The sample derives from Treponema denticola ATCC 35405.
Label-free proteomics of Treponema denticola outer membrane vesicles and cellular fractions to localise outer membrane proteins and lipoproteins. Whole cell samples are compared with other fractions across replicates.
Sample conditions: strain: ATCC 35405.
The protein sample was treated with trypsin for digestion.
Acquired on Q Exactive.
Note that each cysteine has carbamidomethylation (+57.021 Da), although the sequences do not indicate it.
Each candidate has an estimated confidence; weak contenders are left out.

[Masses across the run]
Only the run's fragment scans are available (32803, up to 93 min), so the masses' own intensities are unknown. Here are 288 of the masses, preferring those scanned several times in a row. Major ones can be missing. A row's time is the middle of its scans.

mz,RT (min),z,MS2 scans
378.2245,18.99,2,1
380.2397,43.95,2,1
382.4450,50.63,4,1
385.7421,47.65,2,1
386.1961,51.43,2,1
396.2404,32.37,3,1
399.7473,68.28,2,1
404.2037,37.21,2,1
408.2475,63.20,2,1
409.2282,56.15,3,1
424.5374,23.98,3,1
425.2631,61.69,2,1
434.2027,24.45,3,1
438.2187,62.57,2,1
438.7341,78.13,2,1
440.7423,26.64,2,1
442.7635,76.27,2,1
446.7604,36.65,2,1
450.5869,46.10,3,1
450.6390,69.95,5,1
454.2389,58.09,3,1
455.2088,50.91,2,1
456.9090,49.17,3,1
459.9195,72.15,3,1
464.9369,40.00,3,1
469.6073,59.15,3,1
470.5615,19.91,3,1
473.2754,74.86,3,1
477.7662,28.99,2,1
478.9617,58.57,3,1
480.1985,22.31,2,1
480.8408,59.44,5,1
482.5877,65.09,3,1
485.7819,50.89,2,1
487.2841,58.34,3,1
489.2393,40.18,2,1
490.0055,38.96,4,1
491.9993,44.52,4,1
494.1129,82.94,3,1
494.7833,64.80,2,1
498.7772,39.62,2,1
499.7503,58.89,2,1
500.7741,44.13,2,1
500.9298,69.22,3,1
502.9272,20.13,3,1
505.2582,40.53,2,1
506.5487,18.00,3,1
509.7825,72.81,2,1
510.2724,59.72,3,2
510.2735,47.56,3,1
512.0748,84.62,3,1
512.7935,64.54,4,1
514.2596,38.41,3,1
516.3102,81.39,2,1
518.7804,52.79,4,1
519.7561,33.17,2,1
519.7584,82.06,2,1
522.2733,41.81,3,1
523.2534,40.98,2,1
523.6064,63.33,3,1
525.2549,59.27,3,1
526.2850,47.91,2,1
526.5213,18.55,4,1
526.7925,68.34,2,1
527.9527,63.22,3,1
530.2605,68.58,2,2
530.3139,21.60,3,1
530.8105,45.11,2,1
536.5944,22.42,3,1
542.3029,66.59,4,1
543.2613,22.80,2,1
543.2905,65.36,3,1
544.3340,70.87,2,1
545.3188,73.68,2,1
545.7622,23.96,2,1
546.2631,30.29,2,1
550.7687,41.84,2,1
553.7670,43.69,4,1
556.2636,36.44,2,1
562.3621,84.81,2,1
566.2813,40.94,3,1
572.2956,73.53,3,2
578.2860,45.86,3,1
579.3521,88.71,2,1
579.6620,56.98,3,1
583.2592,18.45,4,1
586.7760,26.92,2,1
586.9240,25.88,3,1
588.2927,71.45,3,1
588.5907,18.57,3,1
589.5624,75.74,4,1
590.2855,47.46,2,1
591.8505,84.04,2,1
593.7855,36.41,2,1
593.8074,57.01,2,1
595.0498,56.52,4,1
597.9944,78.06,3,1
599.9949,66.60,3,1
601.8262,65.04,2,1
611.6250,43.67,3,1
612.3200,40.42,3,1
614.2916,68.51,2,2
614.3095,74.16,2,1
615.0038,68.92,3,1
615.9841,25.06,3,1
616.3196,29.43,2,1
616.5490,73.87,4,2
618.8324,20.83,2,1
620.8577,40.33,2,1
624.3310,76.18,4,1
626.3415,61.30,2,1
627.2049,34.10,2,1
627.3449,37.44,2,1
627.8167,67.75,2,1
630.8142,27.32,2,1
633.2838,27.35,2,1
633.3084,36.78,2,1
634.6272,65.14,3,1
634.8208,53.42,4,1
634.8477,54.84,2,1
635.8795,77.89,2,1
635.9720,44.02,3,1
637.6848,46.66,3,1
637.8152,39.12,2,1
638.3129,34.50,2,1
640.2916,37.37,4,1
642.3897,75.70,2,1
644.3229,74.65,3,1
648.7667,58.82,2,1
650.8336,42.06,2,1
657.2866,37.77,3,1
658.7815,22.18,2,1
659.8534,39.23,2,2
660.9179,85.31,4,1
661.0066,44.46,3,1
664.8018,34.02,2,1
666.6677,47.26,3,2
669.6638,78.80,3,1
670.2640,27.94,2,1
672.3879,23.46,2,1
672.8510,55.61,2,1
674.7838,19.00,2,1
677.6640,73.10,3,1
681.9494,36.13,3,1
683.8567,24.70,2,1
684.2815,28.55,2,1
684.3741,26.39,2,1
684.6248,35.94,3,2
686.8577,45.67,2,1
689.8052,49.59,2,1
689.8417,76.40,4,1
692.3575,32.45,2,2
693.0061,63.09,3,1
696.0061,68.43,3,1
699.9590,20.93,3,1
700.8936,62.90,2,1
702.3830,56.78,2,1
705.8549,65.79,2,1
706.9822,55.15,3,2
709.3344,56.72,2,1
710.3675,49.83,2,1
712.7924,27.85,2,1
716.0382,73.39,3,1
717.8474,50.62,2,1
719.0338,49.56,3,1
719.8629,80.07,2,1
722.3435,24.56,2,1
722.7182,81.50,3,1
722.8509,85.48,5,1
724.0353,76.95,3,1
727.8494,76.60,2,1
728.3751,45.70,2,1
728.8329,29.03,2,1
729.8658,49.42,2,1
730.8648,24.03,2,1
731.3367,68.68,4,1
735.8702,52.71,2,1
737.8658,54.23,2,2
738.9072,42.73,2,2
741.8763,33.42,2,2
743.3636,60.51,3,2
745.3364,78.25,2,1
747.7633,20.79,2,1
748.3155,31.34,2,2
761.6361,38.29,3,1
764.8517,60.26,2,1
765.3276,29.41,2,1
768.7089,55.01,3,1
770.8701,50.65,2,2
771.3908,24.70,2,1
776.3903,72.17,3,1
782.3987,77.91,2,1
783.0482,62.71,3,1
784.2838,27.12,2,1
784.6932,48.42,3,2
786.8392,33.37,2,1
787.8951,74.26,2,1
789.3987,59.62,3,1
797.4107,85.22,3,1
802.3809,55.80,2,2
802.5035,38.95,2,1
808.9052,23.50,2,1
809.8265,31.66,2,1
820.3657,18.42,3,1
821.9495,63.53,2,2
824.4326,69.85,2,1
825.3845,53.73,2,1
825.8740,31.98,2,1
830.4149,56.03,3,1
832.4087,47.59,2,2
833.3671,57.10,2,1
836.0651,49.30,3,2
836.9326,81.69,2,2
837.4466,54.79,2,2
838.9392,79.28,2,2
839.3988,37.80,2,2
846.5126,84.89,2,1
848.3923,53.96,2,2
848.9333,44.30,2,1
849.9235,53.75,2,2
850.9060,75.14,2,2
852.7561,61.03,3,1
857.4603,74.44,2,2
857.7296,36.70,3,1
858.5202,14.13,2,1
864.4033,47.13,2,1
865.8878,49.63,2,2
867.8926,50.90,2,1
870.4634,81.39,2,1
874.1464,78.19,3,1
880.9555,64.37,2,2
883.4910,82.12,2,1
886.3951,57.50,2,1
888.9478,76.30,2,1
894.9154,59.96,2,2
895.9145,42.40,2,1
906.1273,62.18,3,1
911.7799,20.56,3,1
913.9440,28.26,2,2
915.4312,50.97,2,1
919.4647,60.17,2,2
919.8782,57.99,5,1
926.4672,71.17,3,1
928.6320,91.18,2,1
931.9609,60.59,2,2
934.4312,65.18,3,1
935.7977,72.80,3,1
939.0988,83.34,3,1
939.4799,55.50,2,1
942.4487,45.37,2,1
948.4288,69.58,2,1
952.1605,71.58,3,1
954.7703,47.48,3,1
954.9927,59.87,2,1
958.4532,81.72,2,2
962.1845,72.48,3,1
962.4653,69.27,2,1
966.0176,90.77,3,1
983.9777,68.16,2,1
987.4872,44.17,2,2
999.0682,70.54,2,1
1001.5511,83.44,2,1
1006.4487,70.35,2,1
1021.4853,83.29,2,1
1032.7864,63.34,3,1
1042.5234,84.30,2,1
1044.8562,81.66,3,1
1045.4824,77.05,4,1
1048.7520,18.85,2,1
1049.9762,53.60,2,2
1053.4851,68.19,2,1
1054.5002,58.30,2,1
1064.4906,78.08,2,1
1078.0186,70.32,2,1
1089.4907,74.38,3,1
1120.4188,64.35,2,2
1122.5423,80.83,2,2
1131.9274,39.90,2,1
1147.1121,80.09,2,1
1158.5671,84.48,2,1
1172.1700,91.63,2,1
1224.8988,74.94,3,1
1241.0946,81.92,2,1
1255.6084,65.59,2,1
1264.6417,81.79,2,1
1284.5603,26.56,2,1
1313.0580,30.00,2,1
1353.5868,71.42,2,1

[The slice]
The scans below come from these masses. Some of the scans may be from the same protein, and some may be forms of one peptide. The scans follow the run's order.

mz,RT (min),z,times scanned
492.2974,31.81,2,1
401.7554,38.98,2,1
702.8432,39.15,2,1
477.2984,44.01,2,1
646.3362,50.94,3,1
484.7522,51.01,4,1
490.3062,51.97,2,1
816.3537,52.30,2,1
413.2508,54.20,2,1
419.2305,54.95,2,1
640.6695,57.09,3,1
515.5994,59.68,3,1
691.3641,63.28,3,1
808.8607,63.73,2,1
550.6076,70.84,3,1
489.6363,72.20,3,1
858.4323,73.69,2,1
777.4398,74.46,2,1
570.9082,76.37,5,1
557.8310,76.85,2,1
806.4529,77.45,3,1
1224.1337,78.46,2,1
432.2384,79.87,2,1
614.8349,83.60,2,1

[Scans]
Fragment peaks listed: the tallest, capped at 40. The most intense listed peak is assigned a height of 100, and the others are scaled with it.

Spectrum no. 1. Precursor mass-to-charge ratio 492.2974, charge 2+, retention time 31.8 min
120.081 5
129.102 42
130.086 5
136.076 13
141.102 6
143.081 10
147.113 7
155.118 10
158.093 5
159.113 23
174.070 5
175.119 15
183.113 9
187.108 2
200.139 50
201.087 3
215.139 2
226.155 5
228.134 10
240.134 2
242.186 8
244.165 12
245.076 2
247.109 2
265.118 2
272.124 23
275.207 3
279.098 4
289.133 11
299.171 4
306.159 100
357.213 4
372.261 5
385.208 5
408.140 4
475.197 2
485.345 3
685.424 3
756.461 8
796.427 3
Suggested sequence: NIAAEIKPK - high, 99%
Assigned peaks:
129.102,y1-H2O
130.086,y1-NH3
147.113,y1
200.139,a2
226.155,y2-H2O
228.134,b2
244.165,y2
272.124,AAE internal
299.171,b3
372.261,y3
385.208,IAAE internal
485.345,y4
685.424,y6
756.461,y7

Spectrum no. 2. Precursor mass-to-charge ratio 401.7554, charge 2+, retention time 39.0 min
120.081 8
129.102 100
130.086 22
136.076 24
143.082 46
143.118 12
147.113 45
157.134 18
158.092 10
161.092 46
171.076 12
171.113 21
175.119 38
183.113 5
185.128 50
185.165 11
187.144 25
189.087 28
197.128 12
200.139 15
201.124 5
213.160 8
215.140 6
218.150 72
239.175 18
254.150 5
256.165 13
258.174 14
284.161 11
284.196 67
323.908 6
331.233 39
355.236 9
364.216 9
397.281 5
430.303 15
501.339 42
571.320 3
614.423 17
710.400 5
Suggested sequence: STIAVIAK - high, 99%
Assigned peaks:
129.102,y1-H2O
130.086,y1-NH3
147.113,y1
161.092,a2
171.076,b2-H2O
189.087,b2
200.139,y2-H2O
201.124,y2-NH3
218.150,y2
284.161,b3-H2O
284.196,IAV internal
331.233,y3
355.236,AVIA internal
397.281,IAVI internal
430.303,y4
501.339,y5
614.423,y6

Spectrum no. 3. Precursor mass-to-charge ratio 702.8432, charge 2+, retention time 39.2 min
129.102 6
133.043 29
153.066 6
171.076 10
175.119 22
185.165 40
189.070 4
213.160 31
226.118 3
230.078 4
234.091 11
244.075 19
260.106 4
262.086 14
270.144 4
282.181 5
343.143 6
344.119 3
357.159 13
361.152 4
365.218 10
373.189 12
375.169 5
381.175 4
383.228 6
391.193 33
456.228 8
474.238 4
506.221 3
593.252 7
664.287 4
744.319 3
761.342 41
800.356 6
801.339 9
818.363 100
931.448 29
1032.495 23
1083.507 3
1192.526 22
Suggested sequence: IVCTIGPASDSER - high, 99%
Assigned peaks:
133.043,C(cam) immonium
175.119,y1
185.165,a2
213.160,b2
226.118,GPA internal
234.091,CT-CO internal
244.075,CT-H2O internal
260.106,VC internal
262.086,CT internal
343.143,VCT-H2O internal
357.159,CTI-H2O internal
361.152,VCT internal
373.189,b3
375.169,CTI internal
381.175,y7++
391.193,y3
456.228,b4-H2O
474.238,b4
506.221,y4
593.252,y5
664.287,y6
744.319,y7-NH3
761.342,y7
800.356,y8-H2O
801.339,y8-NH3
818.363,y8
931.448,y9
1032.495,y10
1083.507,b11-H2O
1192.526,y11

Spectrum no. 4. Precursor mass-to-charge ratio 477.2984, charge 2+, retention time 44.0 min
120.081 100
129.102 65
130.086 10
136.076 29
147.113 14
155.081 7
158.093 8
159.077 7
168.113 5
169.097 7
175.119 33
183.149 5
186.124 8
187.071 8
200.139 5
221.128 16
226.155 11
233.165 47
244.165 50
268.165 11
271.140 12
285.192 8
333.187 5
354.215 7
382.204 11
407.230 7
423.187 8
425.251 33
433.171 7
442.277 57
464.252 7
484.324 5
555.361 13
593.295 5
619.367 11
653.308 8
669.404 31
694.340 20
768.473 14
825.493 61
Suggested sequence: KGVNIPGLR - high, 99%
Assigned peaks:
158.093,y1-NH3
168.113,b2-H2O
169.097,b2-NH3
175.119,y1
186.124,b2
268.165,b3-NH3
271.140,GVN internal
285.192,b3
425.251,y4-NH3
442.277,y4
555.361,y5
669.404,y6
768.473,y7
825.493,y8

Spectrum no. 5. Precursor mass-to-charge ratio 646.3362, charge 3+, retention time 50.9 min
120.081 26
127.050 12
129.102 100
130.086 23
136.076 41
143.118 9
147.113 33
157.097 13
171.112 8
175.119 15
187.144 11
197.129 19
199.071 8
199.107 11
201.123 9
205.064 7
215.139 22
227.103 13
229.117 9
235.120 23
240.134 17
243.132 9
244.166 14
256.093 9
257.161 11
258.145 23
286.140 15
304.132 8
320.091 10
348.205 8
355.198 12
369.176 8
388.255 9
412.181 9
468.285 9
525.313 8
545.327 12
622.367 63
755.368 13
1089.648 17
Suggested sequence: GDM[Oxidation]GVEIEPEKIPHLQK via the M+1 peak - fairly high, 90%
Assigned peaks:
129.102,y1-H2O
130.086,y1-NH3
147.113,y1
256.093,b3-CH4SO
257.161,y2-H2O
258.145,y2-NH3
286.140,GVE internal
304.132,M[Oxidation]GV internal
320.091,b3
348.205,IPH internal
355.198,PEK internal
388.255,y3
412.181,b5-CH4SO
468.285,PEKI internal
525.313,y4
545.327,y9++
622.367,y5
1089.648,y9

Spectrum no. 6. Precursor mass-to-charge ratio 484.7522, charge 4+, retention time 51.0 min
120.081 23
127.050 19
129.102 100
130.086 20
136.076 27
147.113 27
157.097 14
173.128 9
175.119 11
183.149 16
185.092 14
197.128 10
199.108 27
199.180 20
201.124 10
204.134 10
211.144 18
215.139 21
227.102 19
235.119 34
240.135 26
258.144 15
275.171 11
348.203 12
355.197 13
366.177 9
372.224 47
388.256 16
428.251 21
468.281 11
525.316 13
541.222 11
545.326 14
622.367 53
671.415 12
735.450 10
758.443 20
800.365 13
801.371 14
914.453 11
Suggested sequence: GDM[Oxidation]GVEIEPEKIPHLQK - fairly high, 90%
Assigned peaks:
129.102,y1-H2O
130.086,y1-NH3
147.113,y1
258.144,y2-NH3
275.171,y2
348.203,IPH internal
355.197,PEK internal
388.256,y3
468.281,PEKI internal
525.316,y4
541.222,b6-CH4SO
545.326,y9++
622.367,y5
735.450,y6

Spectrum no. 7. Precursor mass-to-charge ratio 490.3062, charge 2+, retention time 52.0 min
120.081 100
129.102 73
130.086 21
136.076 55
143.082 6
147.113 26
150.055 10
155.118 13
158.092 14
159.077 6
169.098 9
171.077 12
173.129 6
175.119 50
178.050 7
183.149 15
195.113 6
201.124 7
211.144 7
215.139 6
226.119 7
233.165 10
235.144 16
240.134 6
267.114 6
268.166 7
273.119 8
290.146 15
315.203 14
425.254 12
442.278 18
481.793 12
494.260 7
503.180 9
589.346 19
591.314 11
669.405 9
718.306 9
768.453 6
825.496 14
Against scan 4, this peptide measures about 26.02 Da heavier. The peaks in common include that scan's y1, y4, y6 and y8.
Suggested sequence: [Delta:H(2)C(2)]-KGVNIPGLR - fairly high, 90%
Assigned peaks:
155.118,b1
158.092,y1-NH3
175.119,y1
195.113,b2-NH3
268.166,IPG internal
425.254,b4
442.278,y4
481.793,prec-NH3++
669.405,y6
825.496,y8

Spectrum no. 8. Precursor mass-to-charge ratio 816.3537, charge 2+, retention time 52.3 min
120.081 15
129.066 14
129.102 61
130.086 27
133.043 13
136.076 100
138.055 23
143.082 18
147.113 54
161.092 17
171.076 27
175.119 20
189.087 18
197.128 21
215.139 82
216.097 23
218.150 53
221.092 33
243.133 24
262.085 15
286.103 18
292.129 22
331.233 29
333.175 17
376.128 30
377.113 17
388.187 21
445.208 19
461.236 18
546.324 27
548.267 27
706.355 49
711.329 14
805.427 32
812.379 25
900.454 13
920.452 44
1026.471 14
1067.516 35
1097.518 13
Suggested sequence: STDNM[Oxidation]FDVCSQIAK - high, 99%
Assigned peaks:
120.081,F immonium
129.102,y1-H2O
130.086,y1-NH3
133.043,C(cam) immonium
147.113,y1
161.092,a2
171.076,b2-H2O
189.087,b2
218.150,y2
286.103,b3-H2O
331.233,y3
376.128,CSQ internal
377.113,DNM[Oxidation] internal
546.324,y5
706.355,y6
805.427,y7
920.452,y8
1067.516,y9

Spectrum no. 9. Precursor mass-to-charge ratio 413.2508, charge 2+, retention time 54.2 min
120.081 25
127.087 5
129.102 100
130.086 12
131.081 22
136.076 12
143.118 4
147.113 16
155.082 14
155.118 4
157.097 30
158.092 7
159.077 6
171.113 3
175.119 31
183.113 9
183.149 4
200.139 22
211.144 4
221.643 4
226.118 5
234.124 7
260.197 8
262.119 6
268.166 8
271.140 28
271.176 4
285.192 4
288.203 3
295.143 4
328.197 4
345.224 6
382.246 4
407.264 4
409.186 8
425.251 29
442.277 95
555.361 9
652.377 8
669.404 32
Relative to scan 4, the neutral mass is about 128.10 Da lighter. Shared peaks include that scan's y1, y4, y5 and y6. Moved by the same mass: scan 4's b3 to 157.097 (b2 here).
Suggested sequence: GVNIPGLR - high, 99%
Assigned peaks:
127.087,PG-CO internal
129.102,a2
143.118,GL-CO internal
155.082,PG internal
157.097,b2
158.092,y1-NH3
171.113,GL internal
175.119,y1
183.149,IP-CO internal
211.144,IP internal
221.643,y4++
268.166,IPG internal
271.140,b3
271.176,y2-NH3
288.203,y2
328.197,y3-NH3
345.224,y3
425.251,y4-NH3
442.277,y4
555.361,y5
652.377,y6-NH3
669.404,y6

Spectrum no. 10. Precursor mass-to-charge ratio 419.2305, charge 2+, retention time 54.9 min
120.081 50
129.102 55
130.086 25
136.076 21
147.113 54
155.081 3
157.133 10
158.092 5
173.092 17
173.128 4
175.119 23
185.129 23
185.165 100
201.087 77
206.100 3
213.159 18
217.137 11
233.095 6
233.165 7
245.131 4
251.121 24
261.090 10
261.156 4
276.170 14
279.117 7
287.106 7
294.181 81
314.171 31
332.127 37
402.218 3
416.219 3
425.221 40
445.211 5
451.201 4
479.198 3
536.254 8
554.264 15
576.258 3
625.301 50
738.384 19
Suggested sequence: VLAEMFK - high, 99%
Assigned peaks:
120.081,F immonium
129.102,y1-H2O
130.086,y1-NH3
147.113,y1
157.133,LA-CO internal
173.092,AE-CO internal
185.129,LA internal
185.165,a2
201.087,AE internal
213.159,b2
233.095,EM-CO internal
251.121,MF-CO internal
261.090,EM internal
276.170,y2-H2O
279.117,MF internal
294.181,y2
314.171,LAE internal
332.127,AEM internal
425.221,y3
445.211,LAEM internal
479.198,AEMF internal
536.254,y4-H2O
554.264,y4
625.301,y5
738.384,y6

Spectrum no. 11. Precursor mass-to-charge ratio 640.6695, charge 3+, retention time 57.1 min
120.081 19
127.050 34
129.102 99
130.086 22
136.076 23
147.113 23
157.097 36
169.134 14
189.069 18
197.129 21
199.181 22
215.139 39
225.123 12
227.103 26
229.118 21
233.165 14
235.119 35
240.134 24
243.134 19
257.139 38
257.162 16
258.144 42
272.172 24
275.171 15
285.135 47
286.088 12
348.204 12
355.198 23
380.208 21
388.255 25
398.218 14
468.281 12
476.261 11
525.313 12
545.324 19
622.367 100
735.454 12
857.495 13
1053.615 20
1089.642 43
Relative to scan 6, this peptide measures about 15.99 Da lighter. Shared peaks include scan 6's y1, y2, y3, y4, y5, y6 and y9++.
Suggested sequence: GDMGVEIEPEKIPHLQK - fairly high, 90%
Assigned peaks:
129.102,y1-H2O
130.086,y1-NH3
147.113,y1
257.162,y2-H2O
258.144,y2-NH3
275.171,y2
286.088,b3-H2O
348.204,IPH internal
355.198,PEK internal
388.255,y3
468.281,PEKI internal
476.261,PHLQ internal
525.313,y4
545.324,y9++
622.367,y5
735.454,y6
1089.642,y9

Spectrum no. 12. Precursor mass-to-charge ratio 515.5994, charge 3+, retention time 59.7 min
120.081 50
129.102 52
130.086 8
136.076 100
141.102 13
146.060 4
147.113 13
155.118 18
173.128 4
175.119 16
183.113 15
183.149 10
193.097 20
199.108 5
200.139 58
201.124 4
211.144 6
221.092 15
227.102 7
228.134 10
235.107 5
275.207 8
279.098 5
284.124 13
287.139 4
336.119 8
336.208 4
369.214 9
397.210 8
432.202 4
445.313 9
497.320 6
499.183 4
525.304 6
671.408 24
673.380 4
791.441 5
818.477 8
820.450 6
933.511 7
Suggested sequence: no peptide assigned

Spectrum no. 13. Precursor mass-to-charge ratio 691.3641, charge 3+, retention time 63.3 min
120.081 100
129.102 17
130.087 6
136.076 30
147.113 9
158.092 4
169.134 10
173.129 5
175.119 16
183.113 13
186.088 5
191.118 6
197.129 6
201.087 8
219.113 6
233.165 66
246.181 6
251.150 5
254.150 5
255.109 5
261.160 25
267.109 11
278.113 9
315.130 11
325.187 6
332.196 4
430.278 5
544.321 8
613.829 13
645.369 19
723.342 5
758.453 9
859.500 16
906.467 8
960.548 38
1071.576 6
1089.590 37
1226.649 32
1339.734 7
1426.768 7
Suggested sequence: LFAENASLHETTITNAIAR - high, 99%
Assigned peaks:
120.081,F immonium
158.092,y1-NH3
175.119,y1
186.088,NA internal
191.118,FA-CO internal
201.087,AE internal
219.113,FA internal
233.165,a2
251.150,LH internal
261.160,b2
267.109,HE internal
315.130,AEN internal
332.196,b3
430.278,y4
544.321,y5
613.829,y11++
645.369,y6
758.453,y7
859.500,y8
906.467,y17++
960.548,y9
1071.576,y10-H2O
1089.590,y10
1226.649,y11
1339.734,y12
1426.768,y13

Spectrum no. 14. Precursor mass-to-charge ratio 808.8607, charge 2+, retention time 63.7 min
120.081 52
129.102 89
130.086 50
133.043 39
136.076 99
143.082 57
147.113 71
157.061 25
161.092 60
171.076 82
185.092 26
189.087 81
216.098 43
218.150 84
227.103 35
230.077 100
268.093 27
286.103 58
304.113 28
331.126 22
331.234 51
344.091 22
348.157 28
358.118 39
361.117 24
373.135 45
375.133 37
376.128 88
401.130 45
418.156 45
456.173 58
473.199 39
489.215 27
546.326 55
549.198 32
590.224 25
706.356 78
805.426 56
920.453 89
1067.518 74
Suggested sequence: STDNMFDVCSQIAK via the M+1 peak - high, 99%
Assigned peaks:
120.081,F immonium
129.102,y1-H2O
130.086,y1-NH3
133.043,C(cam) immonium
147.113,y1
161.092,a2
171.076,b2-H2O
189.087,b2
216.098,SQ internal
218.150,y2
230.077,DN internal
286.103,b3-H2O
304.113,b3
331.126,TDN internal
331.234,y3
358.118,CSQ-H2O internal
361.117,DNM internal
375.133,DVC internal
376.128,CSQ internal
401.130,b4-NH3
418.156,b4
489.215,CSQI internal
546.326,y5
549.198,b5
706.356,y6
805.426,y7
920.453,y8
1067.518,y9

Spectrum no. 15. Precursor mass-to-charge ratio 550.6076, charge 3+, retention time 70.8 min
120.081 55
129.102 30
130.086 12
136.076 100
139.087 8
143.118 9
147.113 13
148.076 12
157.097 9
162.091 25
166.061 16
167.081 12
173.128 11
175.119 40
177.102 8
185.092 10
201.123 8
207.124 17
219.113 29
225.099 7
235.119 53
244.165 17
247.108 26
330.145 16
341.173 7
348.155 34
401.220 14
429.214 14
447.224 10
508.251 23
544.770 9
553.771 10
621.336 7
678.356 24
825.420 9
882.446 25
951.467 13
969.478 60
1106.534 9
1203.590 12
Suggested sequence: no reliable match

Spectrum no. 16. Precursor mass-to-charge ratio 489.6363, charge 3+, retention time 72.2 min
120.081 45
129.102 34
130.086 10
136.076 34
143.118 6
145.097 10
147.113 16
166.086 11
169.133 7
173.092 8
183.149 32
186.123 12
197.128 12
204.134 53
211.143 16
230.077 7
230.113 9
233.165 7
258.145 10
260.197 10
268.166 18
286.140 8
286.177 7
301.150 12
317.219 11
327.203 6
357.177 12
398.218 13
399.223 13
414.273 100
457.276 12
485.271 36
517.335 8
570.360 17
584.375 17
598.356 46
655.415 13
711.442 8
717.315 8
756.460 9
Suggested sequence: KGDIAILTAGIPIGK - high, 99%
Assigned peaks:
129.102,y1-H2O
130.086,y1-NH3
145.097,TA-CO internal
147.113,y1
173.092,TA internal
183.149,IP-CO internal
186.123,b2
204.134,y2
211.143,IP internal
230.113,TAG internal
268.166,GIP internal
286.140,GDI internal
286.177,LTA internal
301.150,b3
317.219,y3
357.177,GDIA internal
414.273,y4
457.276,a5
485.271,b5
570.360,a6
584.375,y6
598.356,b6
655.415,y7
711.442,b7
756.460,y8

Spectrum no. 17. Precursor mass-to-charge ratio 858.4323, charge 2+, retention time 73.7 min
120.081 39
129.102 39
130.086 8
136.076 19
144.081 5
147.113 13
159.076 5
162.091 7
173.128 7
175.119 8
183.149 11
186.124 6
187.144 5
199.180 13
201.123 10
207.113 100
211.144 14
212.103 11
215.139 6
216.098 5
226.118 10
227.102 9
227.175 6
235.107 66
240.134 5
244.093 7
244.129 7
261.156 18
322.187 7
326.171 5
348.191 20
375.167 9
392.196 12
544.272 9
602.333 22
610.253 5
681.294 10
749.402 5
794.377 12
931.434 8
Suggested sequence: no reliable match

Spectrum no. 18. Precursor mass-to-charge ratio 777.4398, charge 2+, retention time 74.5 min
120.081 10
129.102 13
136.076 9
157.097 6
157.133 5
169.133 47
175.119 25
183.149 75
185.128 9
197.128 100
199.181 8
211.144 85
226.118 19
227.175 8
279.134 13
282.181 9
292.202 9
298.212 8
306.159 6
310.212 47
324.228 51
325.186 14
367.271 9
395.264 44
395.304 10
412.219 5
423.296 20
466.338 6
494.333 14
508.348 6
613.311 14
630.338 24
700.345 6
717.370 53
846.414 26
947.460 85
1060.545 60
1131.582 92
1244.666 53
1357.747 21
Suggested sequence: VPIIAITESPQVMR - high, 99%
Assigned peaks:
157.133,IA-CO internal
169.133,a2
175.119,y1
183.149,PI-CO internal
185.128,IA internal
197.128,b2
199.181,II-CO internal
211.144,PI internal
226.118,PQ internal
227.175,II internal
292.202,b3-H2O
298.212,IIA internal
306.159,y2
310.212,b3
324.228,PII internal
325.186,PQV internal
395.264,PIIA internal
395.304,a4
412.219,SPQV internal
423.296,b4
466.338,a5
494.333,b5
508.348,PIIAI internal
613.311,y5-NH3
630.338,y5
700.345,y6-NH3
717.370,y6
846.414,y7
947.460,y8
1060.545,y9
1131.582,y10
1244.666,y11
1357.747,y12

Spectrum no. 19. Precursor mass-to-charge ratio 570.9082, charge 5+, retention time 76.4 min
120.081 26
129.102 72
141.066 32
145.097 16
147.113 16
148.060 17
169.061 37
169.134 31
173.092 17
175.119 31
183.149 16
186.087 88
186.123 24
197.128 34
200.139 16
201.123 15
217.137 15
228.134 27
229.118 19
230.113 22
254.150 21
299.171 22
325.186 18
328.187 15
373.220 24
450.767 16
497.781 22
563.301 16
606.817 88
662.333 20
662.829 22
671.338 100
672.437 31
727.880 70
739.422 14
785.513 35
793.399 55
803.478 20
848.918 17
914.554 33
Suggested sequence: ANLAGKPVITATQMLESMTHNLRPTR - fairly high, 90%
Assigned peaks:
145.097,TA-CO internal
169.061,b2-NH3
169.134,PV-CO internal
173.092,TA internal
175.119,y1
186.087,b2
186.123,GK internal
197.128,PV internal
200.139,NL-CO internal
228.134,NL internal
230.113,TQ internal
299.171,b3
373.220,y3
497.781,y8++
563.301,y9++
606.817,y10++
662.333,y11-H2O++
662.829,y11-NH3++
671.338,y11++
727.880,y12++
739.422,y6-NH3
793.399,y13++
848.918,y14-NH3++

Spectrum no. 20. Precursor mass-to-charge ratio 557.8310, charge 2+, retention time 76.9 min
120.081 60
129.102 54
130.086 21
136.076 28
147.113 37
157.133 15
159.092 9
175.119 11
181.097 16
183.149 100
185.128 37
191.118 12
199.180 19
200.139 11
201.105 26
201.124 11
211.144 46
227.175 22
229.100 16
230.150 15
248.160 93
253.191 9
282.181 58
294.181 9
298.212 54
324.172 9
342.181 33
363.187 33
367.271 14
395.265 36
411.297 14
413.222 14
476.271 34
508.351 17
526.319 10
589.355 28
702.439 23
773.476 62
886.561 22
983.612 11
Suggested sequence: MPIALLLDTK - high, 99%
Assigned peaks:
129.102,y1-H2O
130.086,y1-NH3
147.113,y1
157.133,IA-CO internal
183.149,PI-CO internal
185.128,IA internal
199.180,LL-CO internal
201.105,a2
211.144,PI internal
227.175,LL internal
229.100,b2
230.150,y2-H2O
248.160,y2
282.181,PIA internal
298.212,IAL internal
324.172,b3-H2O
342.181,b3
363.187,y3
395.265,PIAL internal
411.297,IALL internal
413.222,b4
476.271,y4
508.351,PIALL internal
589.355,y5
702.439,y6
773.476,y7
886.561,y8
983.612,y9

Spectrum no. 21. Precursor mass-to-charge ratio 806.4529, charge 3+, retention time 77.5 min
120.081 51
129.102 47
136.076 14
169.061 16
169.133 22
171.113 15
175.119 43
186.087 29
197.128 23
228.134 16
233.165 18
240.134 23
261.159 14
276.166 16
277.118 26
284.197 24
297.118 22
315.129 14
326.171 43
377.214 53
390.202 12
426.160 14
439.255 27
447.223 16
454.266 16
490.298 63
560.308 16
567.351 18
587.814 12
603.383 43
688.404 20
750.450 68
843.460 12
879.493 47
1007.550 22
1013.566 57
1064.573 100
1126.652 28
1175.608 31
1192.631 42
Suggested sequence: LGLFEKPVEIVQGQEFIITTR - high, 99%
Assigned peaks:
120.081,F immonium
169.133,PV-CO internal
171.113,b2
175.119,y1
186.087,QG internal
197.128,PV internal
228.134,VQ internal
233.165,LF-CO internal
261.159,LF internal
276.166,y2
277.118,FE internal
284.197,b3
297.118,GQE-H2O internal
315.129,GQE internal
326.171,PVE internal
377.214,y3
390.202,LFE internal
439.255,PVEI internal
447.223,GLFE internal
454.266,EKPV internal
490.298,y4
560.308,b5
587.814,y10-H2O++
603.383,y5
688.404,b6
750.450,y6
879.493,y7
1007.550,y8
1013.566,b9
1064.573,y9
1126.652,b10
1175.608,y10-NH3
1192.631,y10

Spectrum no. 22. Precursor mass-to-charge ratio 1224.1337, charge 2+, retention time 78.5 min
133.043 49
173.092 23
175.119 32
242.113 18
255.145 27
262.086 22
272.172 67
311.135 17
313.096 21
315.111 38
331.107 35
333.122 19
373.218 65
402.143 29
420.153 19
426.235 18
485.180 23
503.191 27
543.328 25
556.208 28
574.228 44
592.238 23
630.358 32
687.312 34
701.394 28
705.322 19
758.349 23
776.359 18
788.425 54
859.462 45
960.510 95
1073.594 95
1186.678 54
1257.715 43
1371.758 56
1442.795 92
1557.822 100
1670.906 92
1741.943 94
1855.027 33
Suggested sequence: ATCSTALALDANAIITASASGITPR via the M+1 peak - high, 99%
Assigned peaks:
133.043,C(cam) immonium
173.092,b2
175.119,y1
255.145,y2-NH3
262.086,TC internal
272.172,y2
315.111,b3-H2O
333.122,b3
373.218,y3
402.143,b4-H2O
420.153,b4
503.191,b5-H2O
543.328,y5
574.228,b6-H2O
592.238,b6
630.358,y6
687.312,b7-H2O
701.394,y7
705.322,b7
758.349,b8-H2O
776.359,b8
788.425,y8
859.462,y9
960.510,y10
1073.594,y11
1186.678,y12
1257.715,y13
1371.758,y14
1442.795,y15
1557.822,y16
1670.906,y17
1741.943,y18
1855.027,y19

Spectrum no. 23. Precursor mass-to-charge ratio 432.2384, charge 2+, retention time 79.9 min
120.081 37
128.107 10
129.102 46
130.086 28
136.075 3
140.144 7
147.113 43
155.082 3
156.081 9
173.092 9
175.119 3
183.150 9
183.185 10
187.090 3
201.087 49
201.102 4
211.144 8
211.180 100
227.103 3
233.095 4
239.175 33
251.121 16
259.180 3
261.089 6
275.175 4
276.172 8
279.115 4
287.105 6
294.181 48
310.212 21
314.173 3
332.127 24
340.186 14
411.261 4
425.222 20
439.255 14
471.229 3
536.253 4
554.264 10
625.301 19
Compared with scan 10, this peptide measures about 26.02 Da heavier. Recurring here: scan 10's y1, y2, y3, y4 and y5. Shifted by that mass: scan 10's b2 to 239.175.
Suggested sequence: [Delta:H(2)C(2)]-VLAEMFK - fairly high, 90%
Assigned peaks:
120.081,F immonium
129.102,y1-H2O
130.086,y1-NH3
147.113,y1
173.092,AE-CO internal
201.087,AE internal
211.180,a2
233.095,EM-CO internal
239.175,b2
251.121,MF-CO internal
261.089,EM internal
276.172,y2-H2O
279.115,MF internal
294.181,y2
310.212,b3
314.173,LAE internal
332.127,AEM internal
411.261,a4
425.222,y3
439.255,b4
536.253,y4-H2O
554.264,y4
625.301,y5

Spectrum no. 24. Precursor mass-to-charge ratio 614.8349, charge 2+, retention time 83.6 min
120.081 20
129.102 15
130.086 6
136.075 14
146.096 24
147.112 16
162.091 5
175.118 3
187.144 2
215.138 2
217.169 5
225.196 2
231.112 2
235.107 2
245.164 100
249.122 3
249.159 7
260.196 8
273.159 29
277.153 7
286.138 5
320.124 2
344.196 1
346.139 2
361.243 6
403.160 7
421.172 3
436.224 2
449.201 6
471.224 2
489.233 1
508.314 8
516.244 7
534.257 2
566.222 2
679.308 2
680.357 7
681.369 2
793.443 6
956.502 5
Suggested sequence: none found

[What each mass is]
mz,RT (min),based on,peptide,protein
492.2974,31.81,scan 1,NIAAEIKPK,pyk
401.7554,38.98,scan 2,STIAVIAK,pyk
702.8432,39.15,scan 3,IVCTIGPASDSER,pyk
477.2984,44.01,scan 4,KGVNIPGLR,pyk
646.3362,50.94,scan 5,GDM[Oxidation]GVEIEPEKIPHLQK via the M+1 peak,pyk
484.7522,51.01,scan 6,GDM[Oxidation]GVEIEPEKIPHLQK,pyk
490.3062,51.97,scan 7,[Delta:H(2)C(2)]-KGVNIPGLR,pyk
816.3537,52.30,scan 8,STDNM[Oxidation]FDVCSQIAK,pyk
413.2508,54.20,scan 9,GVNIPGLR,pyk
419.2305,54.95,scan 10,VLAEMFK,pyk
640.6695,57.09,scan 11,GDMGVEIEPEKIPHLQK,pyk
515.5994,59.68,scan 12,unlabelled,-
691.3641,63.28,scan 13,LFAENASLHETTITNAIAR,pyk
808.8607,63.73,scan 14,STDNMFDVCSQIAK via the M+1 peak,pyk
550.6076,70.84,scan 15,unlabelled,-
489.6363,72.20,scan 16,KGDIAILTAGIPIGK,pyk
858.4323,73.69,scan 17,unlabelled,-
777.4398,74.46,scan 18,VPIIAITESPQVMR,pyk
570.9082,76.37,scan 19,ANLAGKPVITATQMLESMTHNLRPTR,pyk
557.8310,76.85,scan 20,MPIALLLDTK,pyk
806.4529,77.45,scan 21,LGLFEKPVEIVQGQEFIITTR,pyk
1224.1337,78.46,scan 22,ATCSTALALDANAIITASASGITPR via the M+1 peak,pyk
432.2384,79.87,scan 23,[Delta:H(2)C(2)]-VLAEMFK,pyk
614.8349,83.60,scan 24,unlabelled,-

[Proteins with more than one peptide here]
- Scans 1, 2, 3, 4, 5, 6, 7, 8, 9, 10, 11, 13, 14, 16, 18, 19, 20, 21, 22 and 23: 15 peptides of Pyruvate kinase (pyk, Q73JX8). These scans cover residues 6-25, 59-68, 74-94, 109-117, 154-162, 210-217, 242-258, 264-289, 341-384, 393-406, 424-437 and 444-458 of its 471 residues.